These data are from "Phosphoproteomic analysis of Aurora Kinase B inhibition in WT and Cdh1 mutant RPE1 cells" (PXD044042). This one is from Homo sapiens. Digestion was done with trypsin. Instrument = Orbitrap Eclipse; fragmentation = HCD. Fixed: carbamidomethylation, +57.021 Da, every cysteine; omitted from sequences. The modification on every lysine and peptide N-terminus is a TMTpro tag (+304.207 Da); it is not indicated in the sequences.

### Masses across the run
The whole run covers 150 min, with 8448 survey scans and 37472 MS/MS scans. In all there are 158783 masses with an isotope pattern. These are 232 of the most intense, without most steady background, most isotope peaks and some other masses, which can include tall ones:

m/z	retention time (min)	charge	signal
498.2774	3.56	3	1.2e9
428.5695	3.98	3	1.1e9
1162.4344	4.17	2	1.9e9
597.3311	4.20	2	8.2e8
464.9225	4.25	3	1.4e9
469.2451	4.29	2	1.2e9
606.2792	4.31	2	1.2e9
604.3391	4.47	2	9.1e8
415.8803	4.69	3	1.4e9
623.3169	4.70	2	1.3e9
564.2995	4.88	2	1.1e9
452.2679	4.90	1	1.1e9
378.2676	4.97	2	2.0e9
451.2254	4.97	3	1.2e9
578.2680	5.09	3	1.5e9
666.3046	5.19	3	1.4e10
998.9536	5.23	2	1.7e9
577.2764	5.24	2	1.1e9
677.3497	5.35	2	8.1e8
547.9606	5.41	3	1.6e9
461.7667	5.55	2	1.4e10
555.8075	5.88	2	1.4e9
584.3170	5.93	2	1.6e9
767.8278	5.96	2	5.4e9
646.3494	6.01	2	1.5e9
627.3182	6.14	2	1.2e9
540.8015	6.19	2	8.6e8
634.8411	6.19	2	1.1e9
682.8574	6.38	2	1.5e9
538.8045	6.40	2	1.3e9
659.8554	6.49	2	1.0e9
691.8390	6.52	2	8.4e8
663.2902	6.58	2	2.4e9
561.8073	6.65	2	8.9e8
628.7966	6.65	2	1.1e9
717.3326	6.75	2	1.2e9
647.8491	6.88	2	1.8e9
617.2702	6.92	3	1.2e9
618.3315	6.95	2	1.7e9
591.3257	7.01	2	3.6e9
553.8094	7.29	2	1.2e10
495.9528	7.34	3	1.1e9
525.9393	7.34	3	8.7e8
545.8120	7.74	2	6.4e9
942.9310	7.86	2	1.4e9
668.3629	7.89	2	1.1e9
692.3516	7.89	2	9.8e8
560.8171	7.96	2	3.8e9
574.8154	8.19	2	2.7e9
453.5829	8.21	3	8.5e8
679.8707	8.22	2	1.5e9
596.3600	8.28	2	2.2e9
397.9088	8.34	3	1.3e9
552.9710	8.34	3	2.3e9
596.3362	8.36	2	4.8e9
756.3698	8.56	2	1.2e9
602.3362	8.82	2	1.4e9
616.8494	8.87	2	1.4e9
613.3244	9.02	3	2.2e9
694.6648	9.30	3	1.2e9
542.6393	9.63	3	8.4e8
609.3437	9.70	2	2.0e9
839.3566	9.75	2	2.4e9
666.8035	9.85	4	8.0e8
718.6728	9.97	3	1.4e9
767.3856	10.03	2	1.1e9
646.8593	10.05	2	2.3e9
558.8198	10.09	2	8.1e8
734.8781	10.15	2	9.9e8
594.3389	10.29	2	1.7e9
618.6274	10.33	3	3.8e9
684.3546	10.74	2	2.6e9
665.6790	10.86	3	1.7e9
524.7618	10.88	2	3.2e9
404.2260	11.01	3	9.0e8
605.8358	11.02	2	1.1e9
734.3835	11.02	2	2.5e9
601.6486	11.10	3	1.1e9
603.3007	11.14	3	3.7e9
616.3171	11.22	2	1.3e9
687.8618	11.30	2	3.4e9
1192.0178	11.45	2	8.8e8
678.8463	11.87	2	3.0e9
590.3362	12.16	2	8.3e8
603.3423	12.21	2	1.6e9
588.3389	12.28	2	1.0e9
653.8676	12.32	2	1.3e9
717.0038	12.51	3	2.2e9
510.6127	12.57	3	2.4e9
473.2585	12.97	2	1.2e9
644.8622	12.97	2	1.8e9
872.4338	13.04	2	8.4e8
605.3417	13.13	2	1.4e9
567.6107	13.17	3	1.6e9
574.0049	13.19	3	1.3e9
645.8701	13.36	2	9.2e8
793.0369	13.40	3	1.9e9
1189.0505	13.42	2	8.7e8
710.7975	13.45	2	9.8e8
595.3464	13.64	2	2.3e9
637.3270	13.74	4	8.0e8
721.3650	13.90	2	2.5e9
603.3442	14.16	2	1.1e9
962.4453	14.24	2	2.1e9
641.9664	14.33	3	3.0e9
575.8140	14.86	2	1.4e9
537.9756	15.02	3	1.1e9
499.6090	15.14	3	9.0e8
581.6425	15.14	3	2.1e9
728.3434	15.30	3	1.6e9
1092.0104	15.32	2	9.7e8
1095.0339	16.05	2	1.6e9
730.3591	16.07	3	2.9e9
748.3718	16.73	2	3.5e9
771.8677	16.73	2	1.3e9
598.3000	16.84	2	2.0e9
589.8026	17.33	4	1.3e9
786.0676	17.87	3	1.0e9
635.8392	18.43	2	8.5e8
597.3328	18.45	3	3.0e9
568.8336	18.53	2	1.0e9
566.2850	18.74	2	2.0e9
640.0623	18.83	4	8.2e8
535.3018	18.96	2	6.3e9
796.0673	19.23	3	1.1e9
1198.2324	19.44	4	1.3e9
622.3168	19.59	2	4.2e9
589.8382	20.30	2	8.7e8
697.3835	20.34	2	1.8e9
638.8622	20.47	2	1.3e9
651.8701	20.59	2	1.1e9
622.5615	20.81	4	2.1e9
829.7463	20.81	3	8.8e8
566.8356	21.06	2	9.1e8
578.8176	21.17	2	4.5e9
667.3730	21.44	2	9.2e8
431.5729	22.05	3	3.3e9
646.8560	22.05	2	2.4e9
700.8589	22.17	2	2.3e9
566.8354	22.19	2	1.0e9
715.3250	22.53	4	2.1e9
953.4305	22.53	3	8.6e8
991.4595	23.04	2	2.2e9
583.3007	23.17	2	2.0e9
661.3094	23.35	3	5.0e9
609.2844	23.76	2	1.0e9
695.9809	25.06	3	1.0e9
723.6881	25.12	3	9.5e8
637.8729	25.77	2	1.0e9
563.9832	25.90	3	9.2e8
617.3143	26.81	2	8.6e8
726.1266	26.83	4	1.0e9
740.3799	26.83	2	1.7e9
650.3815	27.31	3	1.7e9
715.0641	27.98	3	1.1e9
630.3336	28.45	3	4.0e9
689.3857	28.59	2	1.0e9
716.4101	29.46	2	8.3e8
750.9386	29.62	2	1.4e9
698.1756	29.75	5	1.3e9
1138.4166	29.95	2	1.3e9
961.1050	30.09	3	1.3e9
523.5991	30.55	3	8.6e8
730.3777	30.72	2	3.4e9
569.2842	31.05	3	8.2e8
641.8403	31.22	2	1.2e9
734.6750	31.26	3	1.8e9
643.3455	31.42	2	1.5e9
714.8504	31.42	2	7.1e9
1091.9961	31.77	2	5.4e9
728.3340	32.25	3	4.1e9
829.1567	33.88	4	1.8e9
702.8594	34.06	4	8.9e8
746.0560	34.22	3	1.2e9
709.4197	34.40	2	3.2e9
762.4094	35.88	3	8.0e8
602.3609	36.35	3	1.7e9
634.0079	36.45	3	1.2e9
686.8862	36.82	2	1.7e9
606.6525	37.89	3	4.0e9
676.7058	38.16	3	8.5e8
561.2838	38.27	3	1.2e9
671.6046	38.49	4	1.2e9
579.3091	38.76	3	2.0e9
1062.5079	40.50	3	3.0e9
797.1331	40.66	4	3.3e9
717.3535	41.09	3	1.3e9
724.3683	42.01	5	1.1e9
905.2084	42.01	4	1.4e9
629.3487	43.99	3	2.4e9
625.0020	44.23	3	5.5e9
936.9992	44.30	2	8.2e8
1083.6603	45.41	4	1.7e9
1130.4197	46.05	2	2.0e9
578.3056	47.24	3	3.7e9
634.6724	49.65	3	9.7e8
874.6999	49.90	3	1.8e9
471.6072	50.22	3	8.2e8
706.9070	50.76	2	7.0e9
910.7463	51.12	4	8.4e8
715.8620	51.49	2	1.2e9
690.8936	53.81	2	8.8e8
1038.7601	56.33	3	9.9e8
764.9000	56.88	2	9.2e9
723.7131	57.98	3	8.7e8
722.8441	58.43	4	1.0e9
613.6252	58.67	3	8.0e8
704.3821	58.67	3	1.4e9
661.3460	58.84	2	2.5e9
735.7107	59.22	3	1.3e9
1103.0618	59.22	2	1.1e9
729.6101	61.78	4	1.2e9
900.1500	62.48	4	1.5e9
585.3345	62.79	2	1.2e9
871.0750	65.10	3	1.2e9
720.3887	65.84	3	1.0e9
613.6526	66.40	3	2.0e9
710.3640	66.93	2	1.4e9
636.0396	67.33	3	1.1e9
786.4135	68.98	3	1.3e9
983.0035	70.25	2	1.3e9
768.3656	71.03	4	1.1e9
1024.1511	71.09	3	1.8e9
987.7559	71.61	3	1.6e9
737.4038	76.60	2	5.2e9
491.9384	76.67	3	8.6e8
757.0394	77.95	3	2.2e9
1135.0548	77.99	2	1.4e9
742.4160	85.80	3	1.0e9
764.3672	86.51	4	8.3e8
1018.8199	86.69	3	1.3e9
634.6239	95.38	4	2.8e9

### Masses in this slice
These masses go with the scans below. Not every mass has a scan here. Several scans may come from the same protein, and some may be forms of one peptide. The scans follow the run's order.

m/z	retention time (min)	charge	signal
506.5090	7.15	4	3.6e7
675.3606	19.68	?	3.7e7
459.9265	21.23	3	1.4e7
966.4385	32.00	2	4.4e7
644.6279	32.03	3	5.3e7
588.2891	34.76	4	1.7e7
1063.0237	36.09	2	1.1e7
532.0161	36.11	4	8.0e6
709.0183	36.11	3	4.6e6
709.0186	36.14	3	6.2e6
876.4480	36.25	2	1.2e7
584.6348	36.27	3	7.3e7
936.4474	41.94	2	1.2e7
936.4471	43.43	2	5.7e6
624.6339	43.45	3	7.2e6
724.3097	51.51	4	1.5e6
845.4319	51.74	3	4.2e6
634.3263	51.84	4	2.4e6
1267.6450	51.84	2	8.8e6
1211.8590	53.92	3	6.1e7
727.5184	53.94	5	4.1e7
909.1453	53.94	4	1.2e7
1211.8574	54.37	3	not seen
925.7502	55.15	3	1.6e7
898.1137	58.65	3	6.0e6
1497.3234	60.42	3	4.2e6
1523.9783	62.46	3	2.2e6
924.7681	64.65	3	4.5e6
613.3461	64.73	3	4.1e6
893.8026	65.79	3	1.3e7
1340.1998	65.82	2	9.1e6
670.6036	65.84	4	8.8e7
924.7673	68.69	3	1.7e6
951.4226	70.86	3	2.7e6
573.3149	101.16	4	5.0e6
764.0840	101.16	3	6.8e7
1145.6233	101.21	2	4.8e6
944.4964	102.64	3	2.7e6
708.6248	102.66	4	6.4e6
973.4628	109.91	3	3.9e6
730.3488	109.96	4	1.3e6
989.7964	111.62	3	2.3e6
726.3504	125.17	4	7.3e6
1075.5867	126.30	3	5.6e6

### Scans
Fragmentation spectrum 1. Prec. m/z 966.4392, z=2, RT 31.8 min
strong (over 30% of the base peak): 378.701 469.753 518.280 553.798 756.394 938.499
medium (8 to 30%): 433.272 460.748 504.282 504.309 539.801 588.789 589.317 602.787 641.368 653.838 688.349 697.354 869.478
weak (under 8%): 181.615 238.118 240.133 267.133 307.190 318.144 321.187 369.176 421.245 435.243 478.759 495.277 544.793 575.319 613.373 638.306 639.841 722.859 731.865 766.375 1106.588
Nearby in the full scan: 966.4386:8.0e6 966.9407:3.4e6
Ranking: {"QAHDLS[+79.9663]PAAESSSTF": "99%"}
Assigned peaks:
267.133: y2
433.272: b1
504.309: b2
641.368: b3
756.394: b4
869.478: b5
602.787: b8++
638.306: b9++
938.499: b6-H3PO4
518.280: b7-H3PO4++
1106.588: b8-H3PO4
553.798: b8-H3PO4++
589.317: b9-H3PO4++
653.838: b10-H3PO4++
697.354: b11-H3PO4++
613.373: a3
240.133: internal PAA
369.176: internal PAAE

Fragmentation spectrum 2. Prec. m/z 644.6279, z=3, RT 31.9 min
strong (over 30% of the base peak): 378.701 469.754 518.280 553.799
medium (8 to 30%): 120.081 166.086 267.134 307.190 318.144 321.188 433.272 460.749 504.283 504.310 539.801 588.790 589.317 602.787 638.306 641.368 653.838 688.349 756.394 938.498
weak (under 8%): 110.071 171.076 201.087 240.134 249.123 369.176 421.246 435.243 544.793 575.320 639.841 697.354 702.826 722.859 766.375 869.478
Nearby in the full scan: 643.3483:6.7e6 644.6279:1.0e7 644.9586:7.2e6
The same neutral mass as scan 1, at another charge and at about the same time. Shared peaks include scan 1's b1, b2, b3, b4, b5, b8++, b9++ and y2.
Ranking: {"QAHDLS[+79.9663]PAAESSSTF": "99%"}
Assigned peaks:
166.086: y1
267.134: y2
433.272: b1
504.310: b2
641.368: b3
321.188: b3++
756.394: b4
378.701: b4++
869.478: b5
435.243: b5++
602.787: b8++
638.306: b9++
702.826: b10++
249.123: y2-H2O
938.498: b6-H3PO4
469.754: b6-H3PO4++
518.280: b7-H3PO4++
553.799: b8-H3PO4++
589.317: b9-H3PO4++
653.838: b10-H3PO4++
697.354: b11-H3PO4++
201.087: internal AE
240.134: internal PAA
369.176: internal PAAE
110.071: H immonium
120.081: F immonium

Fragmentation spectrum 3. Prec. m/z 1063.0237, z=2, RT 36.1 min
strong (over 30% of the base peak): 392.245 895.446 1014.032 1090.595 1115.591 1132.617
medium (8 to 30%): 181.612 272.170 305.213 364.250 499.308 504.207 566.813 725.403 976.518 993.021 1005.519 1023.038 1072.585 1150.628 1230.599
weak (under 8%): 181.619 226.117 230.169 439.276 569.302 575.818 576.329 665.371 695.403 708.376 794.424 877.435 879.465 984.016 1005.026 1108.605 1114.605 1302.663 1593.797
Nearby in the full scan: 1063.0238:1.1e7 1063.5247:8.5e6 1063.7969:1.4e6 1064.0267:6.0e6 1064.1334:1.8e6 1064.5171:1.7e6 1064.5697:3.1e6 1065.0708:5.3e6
Ranking: {"SPSFGDPQLS[+79.9663]PEARPR": "90%"}
Assigned peaks:
272.170: y2
499.308: y4
725.403: y6
1230.599: y10
392.245: b1
576.329: b3
895.446: b6
708.376: y6-NH3
794.424: y7-H3PO4
1132.617: y10-H3PO4
566.813: y10-H3PO4++
877.435: b6-H2O
1302.663: b10-H3PO4
364.250: a1
1014.032: prec-H3PO4++
226.117: internal PQ
504.207: internal PSFGD
305.213: tag ion

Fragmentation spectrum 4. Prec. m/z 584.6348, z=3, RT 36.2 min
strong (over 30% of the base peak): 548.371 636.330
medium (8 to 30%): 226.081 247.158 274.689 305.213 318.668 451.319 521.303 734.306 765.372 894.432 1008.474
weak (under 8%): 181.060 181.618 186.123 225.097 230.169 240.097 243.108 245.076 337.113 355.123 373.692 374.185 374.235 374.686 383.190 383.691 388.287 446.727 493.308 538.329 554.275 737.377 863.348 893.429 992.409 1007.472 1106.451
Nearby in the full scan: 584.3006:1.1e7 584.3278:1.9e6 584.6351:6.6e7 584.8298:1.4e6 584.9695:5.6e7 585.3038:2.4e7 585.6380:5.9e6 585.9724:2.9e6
Ranking: {"S[+79.9663]FDEQNVPK": "99%"}
Assigned peaks:
451.319: y1
548.371: y2
274.689: y2++
734.306: b3
863.348: b4
521.303: b2-H3PO4
636.330: b3-H3PO4
765.372: b4-H3PO4
893.429: b5-H3PO4
1007.472: b6-H3PO4
243.108: internal QN
245.076: internal DE
305.213: tag ion

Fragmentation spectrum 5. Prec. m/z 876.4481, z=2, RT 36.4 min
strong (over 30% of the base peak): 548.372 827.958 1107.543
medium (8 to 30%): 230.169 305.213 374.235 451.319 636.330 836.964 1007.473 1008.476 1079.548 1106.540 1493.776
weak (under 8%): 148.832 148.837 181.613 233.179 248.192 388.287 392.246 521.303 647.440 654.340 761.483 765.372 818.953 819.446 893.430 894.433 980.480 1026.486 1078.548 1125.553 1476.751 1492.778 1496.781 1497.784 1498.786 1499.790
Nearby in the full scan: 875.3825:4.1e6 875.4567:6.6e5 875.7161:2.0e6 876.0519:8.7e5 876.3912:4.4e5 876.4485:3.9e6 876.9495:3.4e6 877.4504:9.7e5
Ranking: {"S[+79.9663]FDEQNVPK": "99%"}
Assigned peaks:
451.319: y1
548.372: y2
647.440: y3
761.483: y4
521.303: b2-H3PO4
636.330: b3-H3PO4
765.372: b4-H3PO4
893.430: b5-H3PO4
1007.473: b6-H3PO4
1106.540: b7-H3PO4
305.213: tag ion
894.433: b5-H3PO4 13C

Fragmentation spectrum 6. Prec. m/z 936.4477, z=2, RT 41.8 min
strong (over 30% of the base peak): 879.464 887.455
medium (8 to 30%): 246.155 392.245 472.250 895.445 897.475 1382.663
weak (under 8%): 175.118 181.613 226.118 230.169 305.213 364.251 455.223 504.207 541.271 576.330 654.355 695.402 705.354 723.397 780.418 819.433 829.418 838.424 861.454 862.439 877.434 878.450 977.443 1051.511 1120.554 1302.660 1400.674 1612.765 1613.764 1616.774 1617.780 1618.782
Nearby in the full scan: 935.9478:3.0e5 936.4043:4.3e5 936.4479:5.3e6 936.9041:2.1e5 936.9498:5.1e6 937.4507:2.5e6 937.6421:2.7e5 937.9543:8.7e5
Relative to scan 3, the neutral mass is about 253.15 Da lighter. The peaks in common include that scan's b1, b3 and b6. Moved by the same mass: that scan's y4 to 246.155 (y2 here), y6 to 472.250 (y4 here), y10 to 977.443 (y8 here).
Ranking: {"SPSFGDPQLS[+79.9663]PEAR": "99%"}
Assigned peaks:
175.118: y1
246.155: y2
472.250: y4
977.443: y8
392.245: b1
576.330: b3
723.397: b4
780.418: b5
895.445: b6
1120.554: b8
455.223: y4-NH3
541.271: y5-H3PO4
654.355: y6-H3PO4
879.464: y8-H3PO4
1051.511: y10-H3PO4
1382.663: y13-H3PO4
877.434: b6-H2O
1302.660: b10-H3PO4
364.251: a1
695.402: a4
887.455: prec-H3PO4++
226.118: internal PQ
504.207: internal PSFGD
305.213: tag ion

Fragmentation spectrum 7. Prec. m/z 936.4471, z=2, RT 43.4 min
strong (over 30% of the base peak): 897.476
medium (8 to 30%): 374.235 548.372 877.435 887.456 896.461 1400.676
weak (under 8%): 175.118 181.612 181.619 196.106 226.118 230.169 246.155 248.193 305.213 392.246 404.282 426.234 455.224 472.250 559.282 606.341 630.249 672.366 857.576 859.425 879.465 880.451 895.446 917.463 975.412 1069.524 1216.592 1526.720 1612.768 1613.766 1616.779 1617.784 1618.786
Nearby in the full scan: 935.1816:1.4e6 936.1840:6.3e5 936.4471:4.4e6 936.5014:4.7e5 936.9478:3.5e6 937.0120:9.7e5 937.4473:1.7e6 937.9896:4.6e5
The same precursor as scan 6, but 2 min later. A modification may sit on another residue here, which would move the fragments between the two sites. Shared peaks include that scan's y1, y2 and y4.
Ranking: {"S[+79.9663]PSFGDPQLSPEAR": "95%"}
Assigned peaks:
175.118: y1
246.155: y2
472.250: y4
559.282: y5
672.366: y6
897.476: y8
1069.524: y10
1216.592: y11
1400.676: y13
975.412: b6
455.224: y4-NH3
879.465: y8-H2O
880.451: y8-NH3
877.435: b6-H3PO4
887.456: prec-H3PO4++
226.118: internal PQ
426.234: internal PQLS
305.213: tag ion

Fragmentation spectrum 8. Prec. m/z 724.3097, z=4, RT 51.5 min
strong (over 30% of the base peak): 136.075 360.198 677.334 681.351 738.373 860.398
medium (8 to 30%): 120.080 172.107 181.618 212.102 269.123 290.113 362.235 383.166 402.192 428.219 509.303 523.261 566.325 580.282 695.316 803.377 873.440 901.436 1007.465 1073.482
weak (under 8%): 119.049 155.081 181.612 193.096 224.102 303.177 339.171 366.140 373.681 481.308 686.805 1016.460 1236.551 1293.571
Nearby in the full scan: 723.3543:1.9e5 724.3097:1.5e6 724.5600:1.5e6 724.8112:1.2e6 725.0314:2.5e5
Ranking: unknown

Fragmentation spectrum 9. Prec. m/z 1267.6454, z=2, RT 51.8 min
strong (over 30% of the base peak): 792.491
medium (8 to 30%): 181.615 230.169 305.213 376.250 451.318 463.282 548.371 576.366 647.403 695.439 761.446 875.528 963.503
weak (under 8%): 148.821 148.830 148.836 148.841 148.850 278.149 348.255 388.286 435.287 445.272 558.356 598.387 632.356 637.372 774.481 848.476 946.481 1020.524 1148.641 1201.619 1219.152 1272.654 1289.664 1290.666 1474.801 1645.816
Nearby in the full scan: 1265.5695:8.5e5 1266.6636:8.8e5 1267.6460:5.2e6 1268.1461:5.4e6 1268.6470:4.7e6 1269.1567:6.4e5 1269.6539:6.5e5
Ranking: {"ASIANSDGPTAGSQT[+79.9663]PPFK": "95%", "ASIANSDGPTAGS[+79.9663]QTPPFK": "5%"}
Assigned peaks (top candidate):
451.318: y1
598.387: y2
695.439: y3
792.491: y4
376.250: b1
463.282: b2
576.366: b3
647.403: b4
761.446: b5
848.476: b6
963.503: b7
1020.524: b8
1289.664: b11
774.481: y4-H2O
875.528: y5-H3PO4
445.272: b2-H2O
558.356: b3-H2O
946.481: b7-NH3
348.255: a1
435.287: a2
548.371: a3
305.213: tag ion
1290.666: b11 13C

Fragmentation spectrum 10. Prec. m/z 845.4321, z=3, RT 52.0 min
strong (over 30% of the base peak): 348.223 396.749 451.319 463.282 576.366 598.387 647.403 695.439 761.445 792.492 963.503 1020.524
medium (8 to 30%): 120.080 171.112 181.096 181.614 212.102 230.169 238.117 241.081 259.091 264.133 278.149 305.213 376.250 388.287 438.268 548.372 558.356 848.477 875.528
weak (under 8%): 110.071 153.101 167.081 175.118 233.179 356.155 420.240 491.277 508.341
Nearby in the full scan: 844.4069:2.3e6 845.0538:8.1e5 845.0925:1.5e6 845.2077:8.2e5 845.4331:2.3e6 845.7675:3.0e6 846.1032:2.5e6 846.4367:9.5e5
Same neutral mass as scan 9, at another charge and at about the same time. Recurring here: that scan's b5, b6, b7, b8, y1, y2, y3 and y4.
Ranking: {"ASIANSDGPTAGSQT[+79.9663]PPFK": "90%", "ASIANSDGPTAGS[+79.9663]QTPPFK": "5%"}
Assigned peaks (top candidate):
451.319: y1
598.387: y2
695.439: y3
348.223: y3++
792.492: y4
396.749: y4++
376.250: b1
463.282: b2
576.366: b3
647.403: b4
761.445: b5
848.477: b6
963.503: b7
1020.524: b8
875.528: y5-H3PO4
438.268: y5-H3PO4++
558.356: b3-H2O
548.372: a3
120.080: F immonium
305.213: tag ion

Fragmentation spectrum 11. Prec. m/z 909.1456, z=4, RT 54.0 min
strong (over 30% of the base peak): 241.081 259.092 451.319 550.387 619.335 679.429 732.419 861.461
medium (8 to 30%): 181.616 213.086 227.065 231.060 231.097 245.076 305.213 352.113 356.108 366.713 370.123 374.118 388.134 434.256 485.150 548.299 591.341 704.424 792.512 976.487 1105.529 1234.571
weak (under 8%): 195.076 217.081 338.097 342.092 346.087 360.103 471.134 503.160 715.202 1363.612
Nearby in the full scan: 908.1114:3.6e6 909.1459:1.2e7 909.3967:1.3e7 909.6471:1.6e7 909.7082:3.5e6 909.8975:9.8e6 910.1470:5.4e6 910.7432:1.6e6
Ranking: {"ENAIEDEEEEEEEDDDEEEDDLEVK": "99%"}
Assigned peaks:
451.319: y1
550.387: y2
679.429: y3
792.512: y4
434.256: b1
548.299: b2
619.335: b3
732.419: b4
861.461: b5
976.487: b6
1105.529: b7
1234.571: b8
1363.612: b9
591.341: a3
704.424: a4
217.081: internal ED-CO
227.065: internal ED-H2O
231.060: internal DD
231.097: internal EE-CO
241.081: internal EE-H2O
245.076: internal ED
259.092: internal EE
342.092: internal EDD-H2O
346.087: internal DDD
356.108: internal EDE-H2O
360.103: internal EDD
370.123: internal EEE-H2O
374.118: internal EDE
388.134: internal EEE
503.160: internal EDEE
305.213: tag ion

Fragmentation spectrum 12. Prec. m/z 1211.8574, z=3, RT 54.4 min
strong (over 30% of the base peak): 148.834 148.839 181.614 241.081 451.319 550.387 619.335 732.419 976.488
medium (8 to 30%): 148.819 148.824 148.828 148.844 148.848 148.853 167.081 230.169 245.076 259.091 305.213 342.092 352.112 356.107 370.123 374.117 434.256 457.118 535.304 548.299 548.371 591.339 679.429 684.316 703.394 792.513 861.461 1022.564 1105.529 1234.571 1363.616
Same neutral mass as scan 11, in a different charge state and at about the same time. The peaks in common include that scan's b6, b7, b8, b9, y1, y2, y3 and y4.
Ranking: {"ENAIEDEEEEEEEDDDEEEDDLEVK": "99%"}
Assigned peaks:
451.319: y1
550.387: y2
679.429: y3
792.513: y4
1022.564: y6
434.256: b1
548.299: b2
619.335: b3
732.419: b4
861.461: b5
976.488: b6
1105.529: b7
1234.571: b8
1363.616: b9
591.339: a3
241.081: internal EE-H2O
245.076: internal ED
259.091: internal EE
356.107: internal EDE-H2O
374.117: internal EDE
305.213: tag ion

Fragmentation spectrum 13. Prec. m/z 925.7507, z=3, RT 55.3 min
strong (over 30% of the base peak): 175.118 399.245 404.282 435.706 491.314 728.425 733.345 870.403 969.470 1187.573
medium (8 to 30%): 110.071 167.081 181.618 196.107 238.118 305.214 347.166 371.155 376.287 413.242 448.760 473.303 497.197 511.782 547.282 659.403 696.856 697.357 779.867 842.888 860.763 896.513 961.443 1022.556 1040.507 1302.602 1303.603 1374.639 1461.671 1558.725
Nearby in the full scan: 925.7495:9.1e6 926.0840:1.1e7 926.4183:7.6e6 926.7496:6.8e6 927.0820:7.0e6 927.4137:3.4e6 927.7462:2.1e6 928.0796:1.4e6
Ranking: {"VSPAS[+79.9663]PAGS[+79.9663]PSADFAVHGESLGDR": "75%", "VSPAS[+79.9663]PAGSPS[+79.9663]ADFAVHGESLGDR": "25%"}
Assigned peaks (top candidate):
175.118: y1
347.166: y3
547.282: y5
733.345: y7
870.403: y8
435.706: y8++
969.470: y9
1040.507: y10
1187.573: y11
1302.602: y12
404.282: b1
491.314: b2
659.403: b4
473.303: b2-H2O
728.425: b5-H3PO4
896.513: b7-H3PO4
376.287: a1
371.155: internal PSAD
110.071: H immonium
305.214: tag ion
1303.603: y12 13C

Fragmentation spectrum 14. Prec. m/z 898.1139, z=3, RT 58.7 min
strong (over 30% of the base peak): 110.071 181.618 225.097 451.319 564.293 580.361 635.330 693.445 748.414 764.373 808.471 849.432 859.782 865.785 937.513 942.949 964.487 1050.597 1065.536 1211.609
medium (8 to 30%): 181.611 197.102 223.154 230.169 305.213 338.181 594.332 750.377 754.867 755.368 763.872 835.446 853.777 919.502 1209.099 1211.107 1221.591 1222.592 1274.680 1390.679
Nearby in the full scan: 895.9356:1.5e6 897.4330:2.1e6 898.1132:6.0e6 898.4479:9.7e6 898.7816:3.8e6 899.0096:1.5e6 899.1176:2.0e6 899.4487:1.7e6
Ranking: {"GSDALSETSS[+79.9663]VSHIEDLEK": "65%", "GSDALSETS[+79.9663]SVSHIEDLEK": "25%", "GSDALSETSSVS[+79.9663]HIEDLEK": "5%"}
Assigned peaks (top candidate):
451.319: y1
580.361: y2
693.445: y3
808.471: y4
937.513: y5
1050.597: y6
594.332: y7++
1274.680: y8
564.293: b3
635.330: b4
748.414: b5
835.446: b6
964.487: b7
1065.536: b8
919.502: y5-H2O
1221.591: b10-H3PO4
197.102: internal SH-CO
225.097: internal SH
338.181: internal SHI
110.071: H immonium
305.213: tag ion
1222.592: b10-H3PO4 13C

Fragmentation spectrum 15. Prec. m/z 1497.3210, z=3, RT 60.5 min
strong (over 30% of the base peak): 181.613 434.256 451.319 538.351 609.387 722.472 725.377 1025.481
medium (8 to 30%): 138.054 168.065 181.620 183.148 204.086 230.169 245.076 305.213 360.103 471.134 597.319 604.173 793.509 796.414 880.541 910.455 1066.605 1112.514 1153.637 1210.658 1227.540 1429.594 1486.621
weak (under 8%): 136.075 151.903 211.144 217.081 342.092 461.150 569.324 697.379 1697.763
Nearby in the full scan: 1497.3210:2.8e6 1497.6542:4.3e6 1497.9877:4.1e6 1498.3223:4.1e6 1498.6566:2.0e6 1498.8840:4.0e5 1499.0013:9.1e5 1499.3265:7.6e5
Ranking: {"EYQANDSDSDGPILYTDDEDEDEDEDGSGESALASK": "99%"}
Assigned peaks:
451.319: y1
538.351: y2
609.387: y3
722.472: y4
793.509: y5
880.541: y6
1066.605: y8
1153.637: y9
1210.658: y10
434.256: b1
597.319: b2
725.377: b3
796.414: b4
910.455: b5
1025.481: b6
1112.514: b7
1227.540: b8
1429.594: b10
1486.621: b11
569.324: a2
697.379: a3
183.148: internal PI-CO
211.144: internal PI
217.081: internal TD
245.076: internal DE
342.092: internal DDE-H2O
360.103: internal DDE
461.150: internal TDDE
136.075: Y immonium
305.213: tag ion

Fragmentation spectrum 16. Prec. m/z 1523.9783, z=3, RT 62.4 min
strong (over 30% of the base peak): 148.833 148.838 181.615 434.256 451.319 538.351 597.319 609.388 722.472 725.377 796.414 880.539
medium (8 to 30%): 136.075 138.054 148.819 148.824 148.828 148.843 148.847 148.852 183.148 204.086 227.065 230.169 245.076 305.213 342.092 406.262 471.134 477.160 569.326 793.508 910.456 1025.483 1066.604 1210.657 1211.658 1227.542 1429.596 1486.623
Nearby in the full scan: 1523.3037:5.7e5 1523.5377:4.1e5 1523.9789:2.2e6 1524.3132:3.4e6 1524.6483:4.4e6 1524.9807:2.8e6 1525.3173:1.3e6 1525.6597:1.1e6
Relative to scan 15, the neutral mass is about 79.97 Da heavier. Recurring here: that scan's y1, y2, y3, y4, y5, y6, y8 and y10.
Ranking: {"EYQANDSDSDGPILYT[+79.9663]DDEDEDEDEDGSGESALASK": "60%", "EYQANDSDSDGPILY[+79.9663]TDDEDEDEDEDGSGESALASK": "25%"}
Assigned peaks (top candidate):
451.319: y1
538.351: y2
609.388: y3
722.472: y4
793.508: y5
880.539: y6
1066.604: y8
1210.657: y10
434.256: b1
597.319: b2
725.377: b3
796.414: b4
910.456: b5
1025.483: b6
1227.542: b8
1429.596: b10
1486.623: b11
406.262: a1
569.326: a2
227.065: internal DE-H2O
245.076: internal DE
136.075: Y immonium
305.213: tag ion
1211.658: y10 13C

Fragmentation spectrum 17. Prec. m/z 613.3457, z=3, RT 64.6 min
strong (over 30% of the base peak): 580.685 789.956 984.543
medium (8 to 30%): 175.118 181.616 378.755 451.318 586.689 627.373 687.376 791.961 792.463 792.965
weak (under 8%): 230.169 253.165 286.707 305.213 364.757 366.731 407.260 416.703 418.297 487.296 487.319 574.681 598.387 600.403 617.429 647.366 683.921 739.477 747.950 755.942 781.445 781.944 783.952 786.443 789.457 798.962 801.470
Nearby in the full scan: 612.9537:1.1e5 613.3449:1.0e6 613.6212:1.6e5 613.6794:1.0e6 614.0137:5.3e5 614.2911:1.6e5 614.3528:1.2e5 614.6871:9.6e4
Ranking: {"LS[+79.9663]LRPTVAELQAR": "99%"}
Assigned peaks:
175.118: y1
487.296: y4
687.376: y6
786.443: y7
984.543: y9
627.373: y11++
418.297: b1
487.319: b2-H3PO4
600.403: b3-H3PO4
378.755: b4-H3PO4++
683.921: b10-H3PO4++
747.950: b11-H3PO4++
580.685: prec-H3PO4+++
305.213: tag ion

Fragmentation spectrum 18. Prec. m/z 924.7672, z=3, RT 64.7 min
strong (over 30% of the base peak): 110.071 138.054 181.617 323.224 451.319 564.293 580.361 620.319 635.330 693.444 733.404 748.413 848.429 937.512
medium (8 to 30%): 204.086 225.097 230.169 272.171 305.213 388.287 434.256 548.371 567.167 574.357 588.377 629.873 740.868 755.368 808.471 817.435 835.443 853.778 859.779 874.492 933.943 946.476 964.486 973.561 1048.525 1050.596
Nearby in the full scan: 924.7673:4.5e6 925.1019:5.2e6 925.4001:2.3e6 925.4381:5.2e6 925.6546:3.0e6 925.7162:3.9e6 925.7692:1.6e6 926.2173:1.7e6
Ranking: {"GSDALSETS[+79.9663]SVS[+79.9663]HIEDLEK": "30%", "GSDALSETS[+79.9663]S[+79.9663]VSHIEDLEK": "20%", "GSDALSETSS[+79.9663]VS[+79.9663]HIEDLEK": "20%", "GSDALSET[+79.9663]SSVS[+79.9663]HIEDLEK": "10%"}
Assigned peaks (top candidate):
451.319: y1
580.361: y2
693.444: y3
808.471: y4
937.512: y5
1050.596: y6
564.293: b3
635.330: b4
748.413: b5
835.443: b6
964.486: b7
817.435: b6-H2O
946.476: b7-H2O
110.071: H immonium
305.213: tag ion

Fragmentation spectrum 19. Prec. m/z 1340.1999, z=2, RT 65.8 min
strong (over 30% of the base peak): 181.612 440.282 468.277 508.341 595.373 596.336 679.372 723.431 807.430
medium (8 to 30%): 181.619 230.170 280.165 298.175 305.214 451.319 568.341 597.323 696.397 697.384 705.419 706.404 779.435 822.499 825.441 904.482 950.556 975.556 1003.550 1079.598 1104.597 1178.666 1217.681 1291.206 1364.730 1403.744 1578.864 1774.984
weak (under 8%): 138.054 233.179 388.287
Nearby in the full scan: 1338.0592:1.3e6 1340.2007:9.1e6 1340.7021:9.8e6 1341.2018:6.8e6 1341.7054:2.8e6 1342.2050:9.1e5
Ranking: {"YQT[+79.9663]QPVTLGEVEQVQSGK": "98%"}
Assigned peaks:
451.319: y1
508.341: y2
595.373: y3
723.431: y4
822.499: y5
950.556: y6
1079.598: y7
1178.666: y8
1364.730: y10
1578.864: y12
1774.984: y14
468.277: b1
596.336: b2
705.419: y4-H2O
706.404: y4-NH3
679.372: b3-H3PO4
807.430: b4-H3PO4
904.482: b5-H3PO4
1003.550: b6-H3PO4
1104.597: b7-H3PO4
1217.681: b8-H3PO4
1403.744: b10-H3PO4
440.282: a1
568.341: a2
1291.206: prec-H3PO4++
280.165: internal PVT-H2O
298.175: internal PVT
597.323: internal PVTLGE
305.214: tag ion

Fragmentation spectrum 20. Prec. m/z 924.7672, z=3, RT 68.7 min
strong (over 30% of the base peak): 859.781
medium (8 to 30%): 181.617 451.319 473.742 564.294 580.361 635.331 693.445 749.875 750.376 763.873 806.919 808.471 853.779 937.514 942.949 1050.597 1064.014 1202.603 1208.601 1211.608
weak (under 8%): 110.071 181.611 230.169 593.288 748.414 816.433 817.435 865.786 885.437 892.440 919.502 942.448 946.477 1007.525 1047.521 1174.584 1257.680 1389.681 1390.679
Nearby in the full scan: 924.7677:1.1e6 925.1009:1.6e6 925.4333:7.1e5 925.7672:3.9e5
Ranking: {"GSDALS[+79.9663]ETSSVS[+79.9663]HIEDLEK": "30%", "GSDALS[+79.9663]ETSS[+79.9663]VSHIEDLEK": "30%", "GSDALS[+79.9663]ETS[+79.9663]SVSHIEDLEK": "30%"}
Assigned peaks (top candidate):
451.319: y1
580.361: y2
693.445: y3
808.471: y4
937.514: y5
1050.597: y6
564.294: b3
635.331: b4
748.414: b5
919.502: y5-H2O
817.435: b6-H3PO4
946.477: b7-H3PO4
1047.521: b8-H3PO4
110.071: H immonium

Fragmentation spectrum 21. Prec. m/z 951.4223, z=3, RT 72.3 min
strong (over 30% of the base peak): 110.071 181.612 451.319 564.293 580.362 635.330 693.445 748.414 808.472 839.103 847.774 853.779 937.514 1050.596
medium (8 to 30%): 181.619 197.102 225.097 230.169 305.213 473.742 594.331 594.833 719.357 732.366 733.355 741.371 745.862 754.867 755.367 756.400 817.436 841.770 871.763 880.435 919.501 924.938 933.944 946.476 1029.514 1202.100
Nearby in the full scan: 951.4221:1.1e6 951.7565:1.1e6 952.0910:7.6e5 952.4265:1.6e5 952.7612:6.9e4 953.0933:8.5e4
Ranking: {"GSDALS[+79.9663]ETS[+79.9663]S[+79.9663]VSHIEDLEK": "30%", "GSDALS[+79.9663]ETS[+79.9663]SVS[+79.9663]HIEDLEK": "20%", "GSDALS[+79.9663]ETSS[+79.9663]VS[+79.9663]HIEDLEK": "20%", "GSDALS[+79.9663]ET[+79.9663]SS[+79.9663]VSHIEDLEK": "10%"}
Assigned peaks (top candidate):
451.319: y1
580.362: y2
693.445: y3
808.472: y4
937.514: y5
1050.596: y6
594.331: y7++
564.293: b3
635.330: b4
748.414: b5
919.501: y5-H2O
817.436: b6-H3PO4
946.476: b7-H3PO4
197.102: internal SH-CO
225.097: internal SH
110.071: H immonium
305.213: tag ion
594.833: y7++ 13C

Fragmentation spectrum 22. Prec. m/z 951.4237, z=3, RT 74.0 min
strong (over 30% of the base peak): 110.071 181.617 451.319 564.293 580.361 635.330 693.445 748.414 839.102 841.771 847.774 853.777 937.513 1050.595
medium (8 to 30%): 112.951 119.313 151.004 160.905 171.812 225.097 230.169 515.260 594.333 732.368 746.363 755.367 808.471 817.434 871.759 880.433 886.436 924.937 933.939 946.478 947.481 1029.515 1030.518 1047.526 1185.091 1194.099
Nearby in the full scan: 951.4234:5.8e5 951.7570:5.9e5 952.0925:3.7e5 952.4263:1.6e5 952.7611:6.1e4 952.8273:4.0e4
Ranking: {"GSDALS[+79.9663]ETS[+79.9663]S[+79.9663]VSHIEDLEK": "30%", "GSDALS[+79.9663]ETSS[+79.9663]VS[+79.9663]HIEDLEK": "20%", "GSDALS[+79.9663]ETS[+79.9663]SVS[+79.9663]HIEDLEK": "15%", "GSDALSET[+79.9663]S[+79.9663]S[+79.9663]VSHIEDLEK": "5%"}
Assigned peaks (top candidate):
451.319: y1
580.361: y2
693.445: y3
808.471: y4
937.513: y5
1050.595: y6
594.333: y7++
564.293: b3
635.330: b4
748.414: b5
817.434: b6-H3PO4
946.478: b7-H3PO4
1047.526: b8-H3PO4
225.097: internal SH
110.071: H immonium

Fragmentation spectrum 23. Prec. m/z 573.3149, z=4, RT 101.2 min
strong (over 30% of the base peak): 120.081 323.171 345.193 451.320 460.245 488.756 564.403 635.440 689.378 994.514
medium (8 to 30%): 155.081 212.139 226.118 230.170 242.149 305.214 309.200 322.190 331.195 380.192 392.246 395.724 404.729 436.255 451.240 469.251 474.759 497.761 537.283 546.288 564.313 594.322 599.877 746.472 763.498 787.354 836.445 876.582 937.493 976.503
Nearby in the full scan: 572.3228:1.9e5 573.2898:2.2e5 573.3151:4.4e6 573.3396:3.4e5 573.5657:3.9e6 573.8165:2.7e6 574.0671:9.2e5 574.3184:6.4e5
Ranking: {"SLS[+79.9663]DFTGPPQLQALK": "95%", "S[+79.9663]LSDFTGPPQLQALK": "5%"}
Assigned peaks (top candidate):
451.320: y1
564.403: y2
635.440: y3
763.498: y4
876.582: y5
599.877: y8++
392.246: b1
787.354: b4
746.472: y4-NH3
689.378: b4-H3PO4
836.445: b5-H3PO4
937.493: b6-H3PO4
994.514: b7-H3PO4
155.081: internal GP
226.118: internal PQ
242.149: internal QL
323.171: internal PPQ
380.192: internal GPPQ
436.255: internal PPQL
564.313: internal PPQLQ
120.081: F immonium
305.214: tag ion

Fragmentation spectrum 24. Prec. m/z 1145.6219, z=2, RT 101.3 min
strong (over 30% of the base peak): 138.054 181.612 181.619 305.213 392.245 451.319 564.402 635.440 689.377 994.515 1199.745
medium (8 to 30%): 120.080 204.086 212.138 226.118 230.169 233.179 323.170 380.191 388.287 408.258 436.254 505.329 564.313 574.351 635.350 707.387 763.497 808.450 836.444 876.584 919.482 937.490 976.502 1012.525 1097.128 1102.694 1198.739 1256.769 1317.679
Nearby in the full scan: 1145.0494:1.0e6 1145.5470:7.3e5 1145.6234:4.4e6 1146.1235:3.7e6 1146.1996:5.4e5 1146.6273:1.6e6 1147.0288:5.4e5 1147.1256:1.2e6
The same neutral mass as scan 23, in a different charge state and at about the same time. Shared peaks include scan 23's b1, y1, y2, y3, y4 and y5.
Ranking: {"SLS[+79.9663]DFTGPPQLQALK": "85%", "SLSDFT[+79.9663]GPPQLQALK": "15%"}
Assigned peaks (top candidate):
451.319: y1
564.402: y2
635.440: y3
763.497: y4
876.584: y5
1198.739: y8
392.245: b1
505.329: b2
574.351: b3-H3PO4
689.377: b4-H3PO4
836.444: b5-H3PO4
937.490: b6-H3PO4
994.515: b7-H3PO4
226.118: internal PQ
323.170: internal PPQ
380.191: internal GPPQ
436.254: internal PPQL
564.313: internal PPQLQ
635.350: internal PPQLQA
120.080: F immonium
305.213: tag ion

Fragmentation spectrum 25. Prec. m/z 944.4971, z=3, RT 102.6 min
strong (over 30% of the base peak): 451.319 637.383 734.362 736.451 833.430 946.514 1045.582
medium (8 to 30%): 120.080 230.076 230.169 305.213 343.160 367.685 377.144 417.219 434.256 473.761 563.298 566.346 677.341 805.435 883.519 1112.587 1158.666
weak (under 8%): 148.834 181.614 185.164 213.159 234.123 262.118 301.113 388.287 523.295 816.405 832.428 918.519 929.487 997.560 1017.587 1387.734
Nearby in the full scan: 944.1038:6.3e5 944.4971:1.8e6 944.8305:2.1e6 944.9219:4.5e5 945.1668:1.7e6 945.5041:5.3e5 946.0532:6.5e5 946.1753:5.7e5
Ranking: {"EENGVLVLNDANFDNFVADK": "99%"}
Assigned peaks:
451.319: y1
566.346: y2
637.383: y3
736.451: y4
883.519: y5
997.560: y6
1112.587: y7
434.256: b1
563.298: b2
677.341: b3
734.362: b4
833.430: b5
946.514: b6
1045.582: b7
1158.666: b8
1387.734: b10
816.405: b5-NH3
929.487: b6-NH3
805.435: a5
918.519: a6
1017.587: a7
185.164: internal VL-CO
213.159: internal VL
230.076: internal ND
234.123: internal NF-CO
262.118: internal NF
301.113: internal ENG
343.160: internal LND
377.144: internal NFD
120.080: F immonium
305.213: tag ion

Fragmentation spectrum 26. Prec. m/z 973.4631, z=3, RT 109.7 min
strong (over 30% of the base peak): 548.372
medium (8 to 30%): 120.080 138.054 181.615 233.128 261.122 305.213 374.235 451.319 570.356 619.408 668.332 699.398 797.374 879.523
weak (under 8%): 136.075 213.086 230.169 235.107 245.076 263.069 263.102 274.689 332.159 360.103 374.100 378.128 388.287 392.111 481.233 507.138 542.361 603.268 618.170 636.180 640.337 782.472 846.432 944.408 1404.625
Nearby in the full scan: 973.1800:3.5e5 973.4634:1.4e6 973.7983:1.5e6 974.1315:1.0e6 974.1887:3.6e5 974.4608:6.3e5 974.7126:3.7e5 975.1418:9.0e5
Ranking: {"S[+79.9663]PVEM[+15.9949]DEDFDVIFDPYAPK": "90%"}
Assigned peaks:
451.319: y1
548.372: y2
274.689: y2++
619.408: y3
782.472: y4
879.523: y5
668.332: b3
797.374: b4
944.408: b5
570.356: b3-H3PO4
699.398: b4-H3PO4
846.432: b5-H3PO4
640.337: a3
213.086: internal DP
233.128: internal PY-CO
235.107: internal YA
245.076: internal DE
261.122: internal PY
263.069: internal M[+15.9949]D
263.102: internal DF
332.159: internal PYA
360.103: internal DED
374.100: internal EM[+15.9949]D-H2O
378.128: internal DFD
392.111: internal EM[+15.9949]D
507.138: internal M[+15.9949]DED
120.080: F immonium
136.075: Y immonium
305.213: tag ion

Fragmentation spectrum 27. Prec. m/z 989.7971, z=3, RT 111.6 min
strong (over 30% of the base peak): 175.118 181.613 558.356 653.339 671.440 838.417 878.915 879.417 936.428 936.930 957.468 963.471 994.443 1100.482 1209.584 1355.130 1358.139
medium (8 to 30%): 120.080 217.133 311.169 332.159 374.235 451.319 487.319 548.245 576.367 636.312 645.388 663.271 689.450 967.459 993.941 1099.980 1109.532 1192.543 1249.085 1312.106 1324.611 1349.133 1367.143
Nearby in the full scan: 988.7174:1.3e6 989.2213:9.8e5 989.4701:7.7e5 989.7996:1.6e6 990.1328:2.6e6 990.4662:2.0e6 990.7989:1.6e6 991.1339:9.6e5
Ranking: {"S[+79.9663]LAIPDDDRFEDLEEANPFSFR": "99%"}
Assigned peaks:
175.118: y1
653.339: y5
838.417: y7
967.459: y8
1209.584: y10
1324.611: y11
878.915: y14++
993.941: y16++
1099.980: y18++
936.428: b13++
636.312: y5-NH3
487.319: b2-H3PO4
558.356: b3-H3PO4
671.440: b4-H3PO4
332.159: internal PFS
548.245: internal DRFE
120.080: F immonium
879.417: y14++ 13C
994.443: y16++ 13C

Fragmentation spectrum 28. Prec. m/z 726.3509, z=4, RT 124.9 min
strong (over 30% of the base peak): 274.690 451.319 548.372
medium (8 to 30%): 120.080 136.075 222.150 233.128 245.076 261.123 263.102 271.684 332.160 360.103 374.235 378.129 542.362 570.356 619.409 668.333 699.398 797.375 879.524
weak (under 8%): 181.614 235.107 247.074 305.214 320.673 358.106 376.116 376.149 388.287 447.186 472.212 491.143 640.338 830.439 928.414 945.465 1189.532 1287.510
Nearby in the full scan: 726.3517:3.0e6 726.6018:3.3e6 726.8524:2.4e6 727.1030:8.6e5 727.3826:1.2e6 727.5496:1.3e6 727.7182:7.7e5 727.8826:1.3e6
Against scan 26, the neutral mass is about 15.99 Da lighter. The peaks in common include that scan's b3, b4, y1, y2, y2++, y3 and y5. Moved by the same mass: scan 26's b5 to 928.414.
Ranking: {"S[+79.9663]PVEMDEDFDVIFDPYAPK": "99%"}
Assigned peaks:
451.319: y1
548.372: y2
274.690: y2++
619.409: y3
879.524: y5
472.212: b1
668.333: b3
797.375: b4
928.414: b5
1287.510: b8
570.356: b3-H3PO4
699.398: b4-H3PO4
830.439: b5-H3PO4
945.465: b6-H3PO4
1189.532: b8-H3PO4
640.338: a3
233.128: internal PY-CO
235.107: internal YA
245.076: internal DE
247.074: internal MD
261.123: internal PY
263.102: internal DF
332.160: internal PYA
358.106: internal EMD-H2O
360.103: internal DED
376.116: internal EMD
376.149: internal DPY
378.129: internal DFD
447.186: internal DPYA
491.143: internal MDED
120.080: F immonium
136.075: Y immonium
305.214: tag ion

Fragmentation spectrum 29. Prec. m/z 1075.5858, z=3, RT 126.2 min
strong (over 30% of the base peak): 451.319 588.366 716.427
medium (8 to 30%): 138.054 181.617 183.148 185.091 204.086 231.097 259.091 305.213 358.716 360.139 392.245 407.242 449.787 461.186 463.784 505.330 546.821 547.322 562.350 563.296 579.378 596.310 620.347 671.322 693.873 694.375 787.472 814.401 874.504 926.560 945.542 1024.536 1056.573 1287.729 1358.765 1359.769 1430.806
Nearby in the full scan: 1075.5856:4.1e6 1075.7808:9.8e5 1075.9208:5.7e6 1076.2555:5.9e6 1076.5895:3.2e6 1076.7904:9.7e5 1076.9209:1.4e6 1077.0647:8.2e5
Ranking: {"SLT[+79.9663]QPITTEEVVIAATLQASAHQK": "99%"}
Assigned peaks:
451.319: y1
579.378: y2
787.472: y4
874.504: y5
945.542: y6
1287.729: y9
1358.765: y10
392.245: b1
505.330: b2
814.401: b4
1024.536: b6
562.350: y2-NH3
1056.573: y7-NH3
588.366: b3-H3PO4
926.560: b6-H3PO4
231.097: internal TE
259.091: internal EE
360.139: internal TEE
461.186: internal TTEE
671.322: internal PITTEE
305.213: tag ion
1359.769: y10 13C

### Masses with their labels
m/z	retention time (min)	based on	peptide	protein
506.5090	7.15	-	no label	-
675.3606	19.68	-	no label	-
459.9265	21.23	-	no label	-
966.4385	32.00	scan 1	QAHDLS[+79.9663]PAAESSSTF	SVIL
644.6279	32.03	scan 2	QAHDLS[+79.9663]PAAESSSTF	SVIL
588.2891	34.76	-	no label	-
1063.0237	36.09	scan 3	SPSFGDPQLS[+79.9663]PEARPR	a variant or close relative of SVIL
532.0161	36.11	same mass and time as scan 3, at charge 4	SPSFGDPQLS[+79.9663]PEARPR	a variant or close relative of SVIL
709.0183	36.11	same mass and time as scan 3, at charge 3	SPSFGDPQLS[+79.9663]PEARPR	a variant or close relative of SVIL
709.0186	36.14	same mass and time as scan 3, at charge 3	SPSFGDPQLS[+79.9663]PEARPR	a variant or close relative of SVIL
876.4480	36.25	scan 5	S[+79.9663]FDEQNVPK	SVIL
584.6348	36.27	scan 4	S[+79.9663]FDEQNVPK	SVIL
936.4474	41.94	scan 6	SPSFGDPQLS[+79.9663]PEAR	SVIL
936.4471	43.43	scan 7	S[+79.9663]PSFGDPQLSPEAR	SVIL
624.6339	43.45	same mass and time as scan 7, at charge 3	S[+79.9663]PSFGDPQLSPEAR	SVIL
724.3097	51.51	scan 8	no label	-
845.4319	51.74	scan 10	ASIANSDGPTAGSQT[+79.9663]PPFK (site uncertain)	PHACTR2
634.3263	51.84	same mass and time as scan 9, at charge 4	ASIANSDGPTAGSQT[+79.9663]PPFK (site uncertain)	PHACTR2
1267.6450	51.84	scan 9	ASIANSDGPTAGSQT[+79.9663]PPFK (site uncertain)	PHACTR2
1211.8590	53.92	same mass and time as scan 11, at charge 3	ENAIEDEEEEEEEDDDEEEDDLEVK	PDIA4
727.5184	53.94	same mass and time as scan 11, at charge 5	ENAIEDEEEEEEEDDDEEEDDLEVK	PDIA4
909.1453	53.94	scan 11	ENAIEDEEEEEEEDDDEEEDDLEVK	PDIA4
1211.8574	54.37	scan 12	ENAIEDEEEEEEEDDDEEEDDLEVK	PDIA4
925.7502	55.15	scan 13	VSPAS[+79.9663]PAGS[+79.9663]PSADFAVHGESLGDR (site uncertain)	ENTR1 (or a close relative)
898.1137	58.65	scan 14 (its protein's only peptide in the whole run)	GSDALSETSS[+79.9663]VSHIEDLEK (site uncertain)	PDXDC1 (rests on one peptide)
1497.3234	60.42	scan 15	EYQANDSDSDGPILYTDDEDEDEDEDGSGESALASK	PHACTR2
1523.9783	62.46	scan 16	EYQANDSDSDGPILYT[+79.9663]DDEDEDEDEDGSGESALASK (site uncertain)	PHACTR2
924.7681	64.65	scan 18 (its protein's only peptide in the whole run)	GSDALSETS[+79.9663]SVS[+79.9663]HIEDLEK (site uncertain)	PDXDC1 (rests on one peptide)
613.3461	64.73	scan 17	LS[+79.9663]LRPTVAELQAR	PHACTR2
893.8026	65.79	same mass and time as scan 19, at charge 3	YQT[+79.9663]QPVTLGEVEQVQSGK	SVIL
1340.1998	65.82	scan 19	YQT[+79.9663]QPVTLGEVEQVQSGK	SVIL
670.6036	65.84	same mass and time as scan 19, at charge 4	YQT[+79.9663]QPVTLGEVEQVQSGK	SVIL
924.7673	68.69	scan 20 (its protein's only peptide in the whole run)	GSDALS[+79.9663]ETSSVS[+79.9663]HIEDLEK (site uncertain)	PDXDC1 (rests on one peptide)
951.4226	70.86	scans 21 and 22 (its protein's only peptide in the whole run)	GSDALS[+79.9663]ETS[+79.9663]S[+79.9663]VSHIEDLEK (only a guess)	PDXDC1, if the peptide is right (rests on one peptide)
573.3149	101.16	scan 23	SLS[+79.9663]DFTGPPQLQALK (site uncertain)	SVIL
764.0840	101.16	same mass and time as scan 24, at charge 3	SLS[+79.9663]DFTGPPQLQALK (site uncertain)	SVIL
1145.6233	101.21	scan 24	SLS[+79.9663]DFTGPPQLQALK (site uncertain)	SVIL
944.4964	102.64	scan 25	EENGVLVLNDANFDNFVADK	PDIA4
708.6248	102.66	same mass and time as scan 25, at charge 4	EENGVLVLNDANFDNFVADK	PDIA4
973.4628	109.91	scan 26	S[+79.9663]PVEM[+15.9949]DEDFDVIFDPYAPK	SVIL
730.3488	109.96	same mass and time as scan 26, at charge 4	S[+79.9663]PVEM[+15.9949]DEDFDVIFDPYAPK	SVIL
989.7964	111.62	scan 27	S[+79.9663]LAIPDDDRFEDLEEANPFSFR	ENTR1
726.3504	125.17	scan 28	S[+79.9663]PVEMDEDFDVIFDPYAPK	SVIL
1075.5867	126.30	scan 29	SLT[+79.9663]QPITTEEVVIAATLQASAHQK	a variant or close relative of SVIL

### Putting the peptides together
- Scans 1, 2, 3, 4, 5, 6, 7, 19, 23, 24, 26, 28 and 29: 8 peptides of Supervillin (SVIL, O95425) or of its close relatives.
- Scans 9, 10, 15, 16 and 17: 3 peptides of Phosphatase and actin regulator 2 (PHACTR2, O75167). These scans cover residues 11-29, 437-472 and 559-571 of its 634 residues.
- Scans 11, 12 and 25: 2 peptides of Protein disulfide-isomerase A4 (PDIA4, P13667). These scans cover residues 35-79 of its 645 residues.
- Scans 13 and 27: 2 peptides of Isoform 4 of Endosome-associated-trafficking regulator 1 (ENTR1, Q96C92-4). These scans cover residues 18-39 and 166-189 of its 362 residues. 1 of the peptides could also come from a close relative.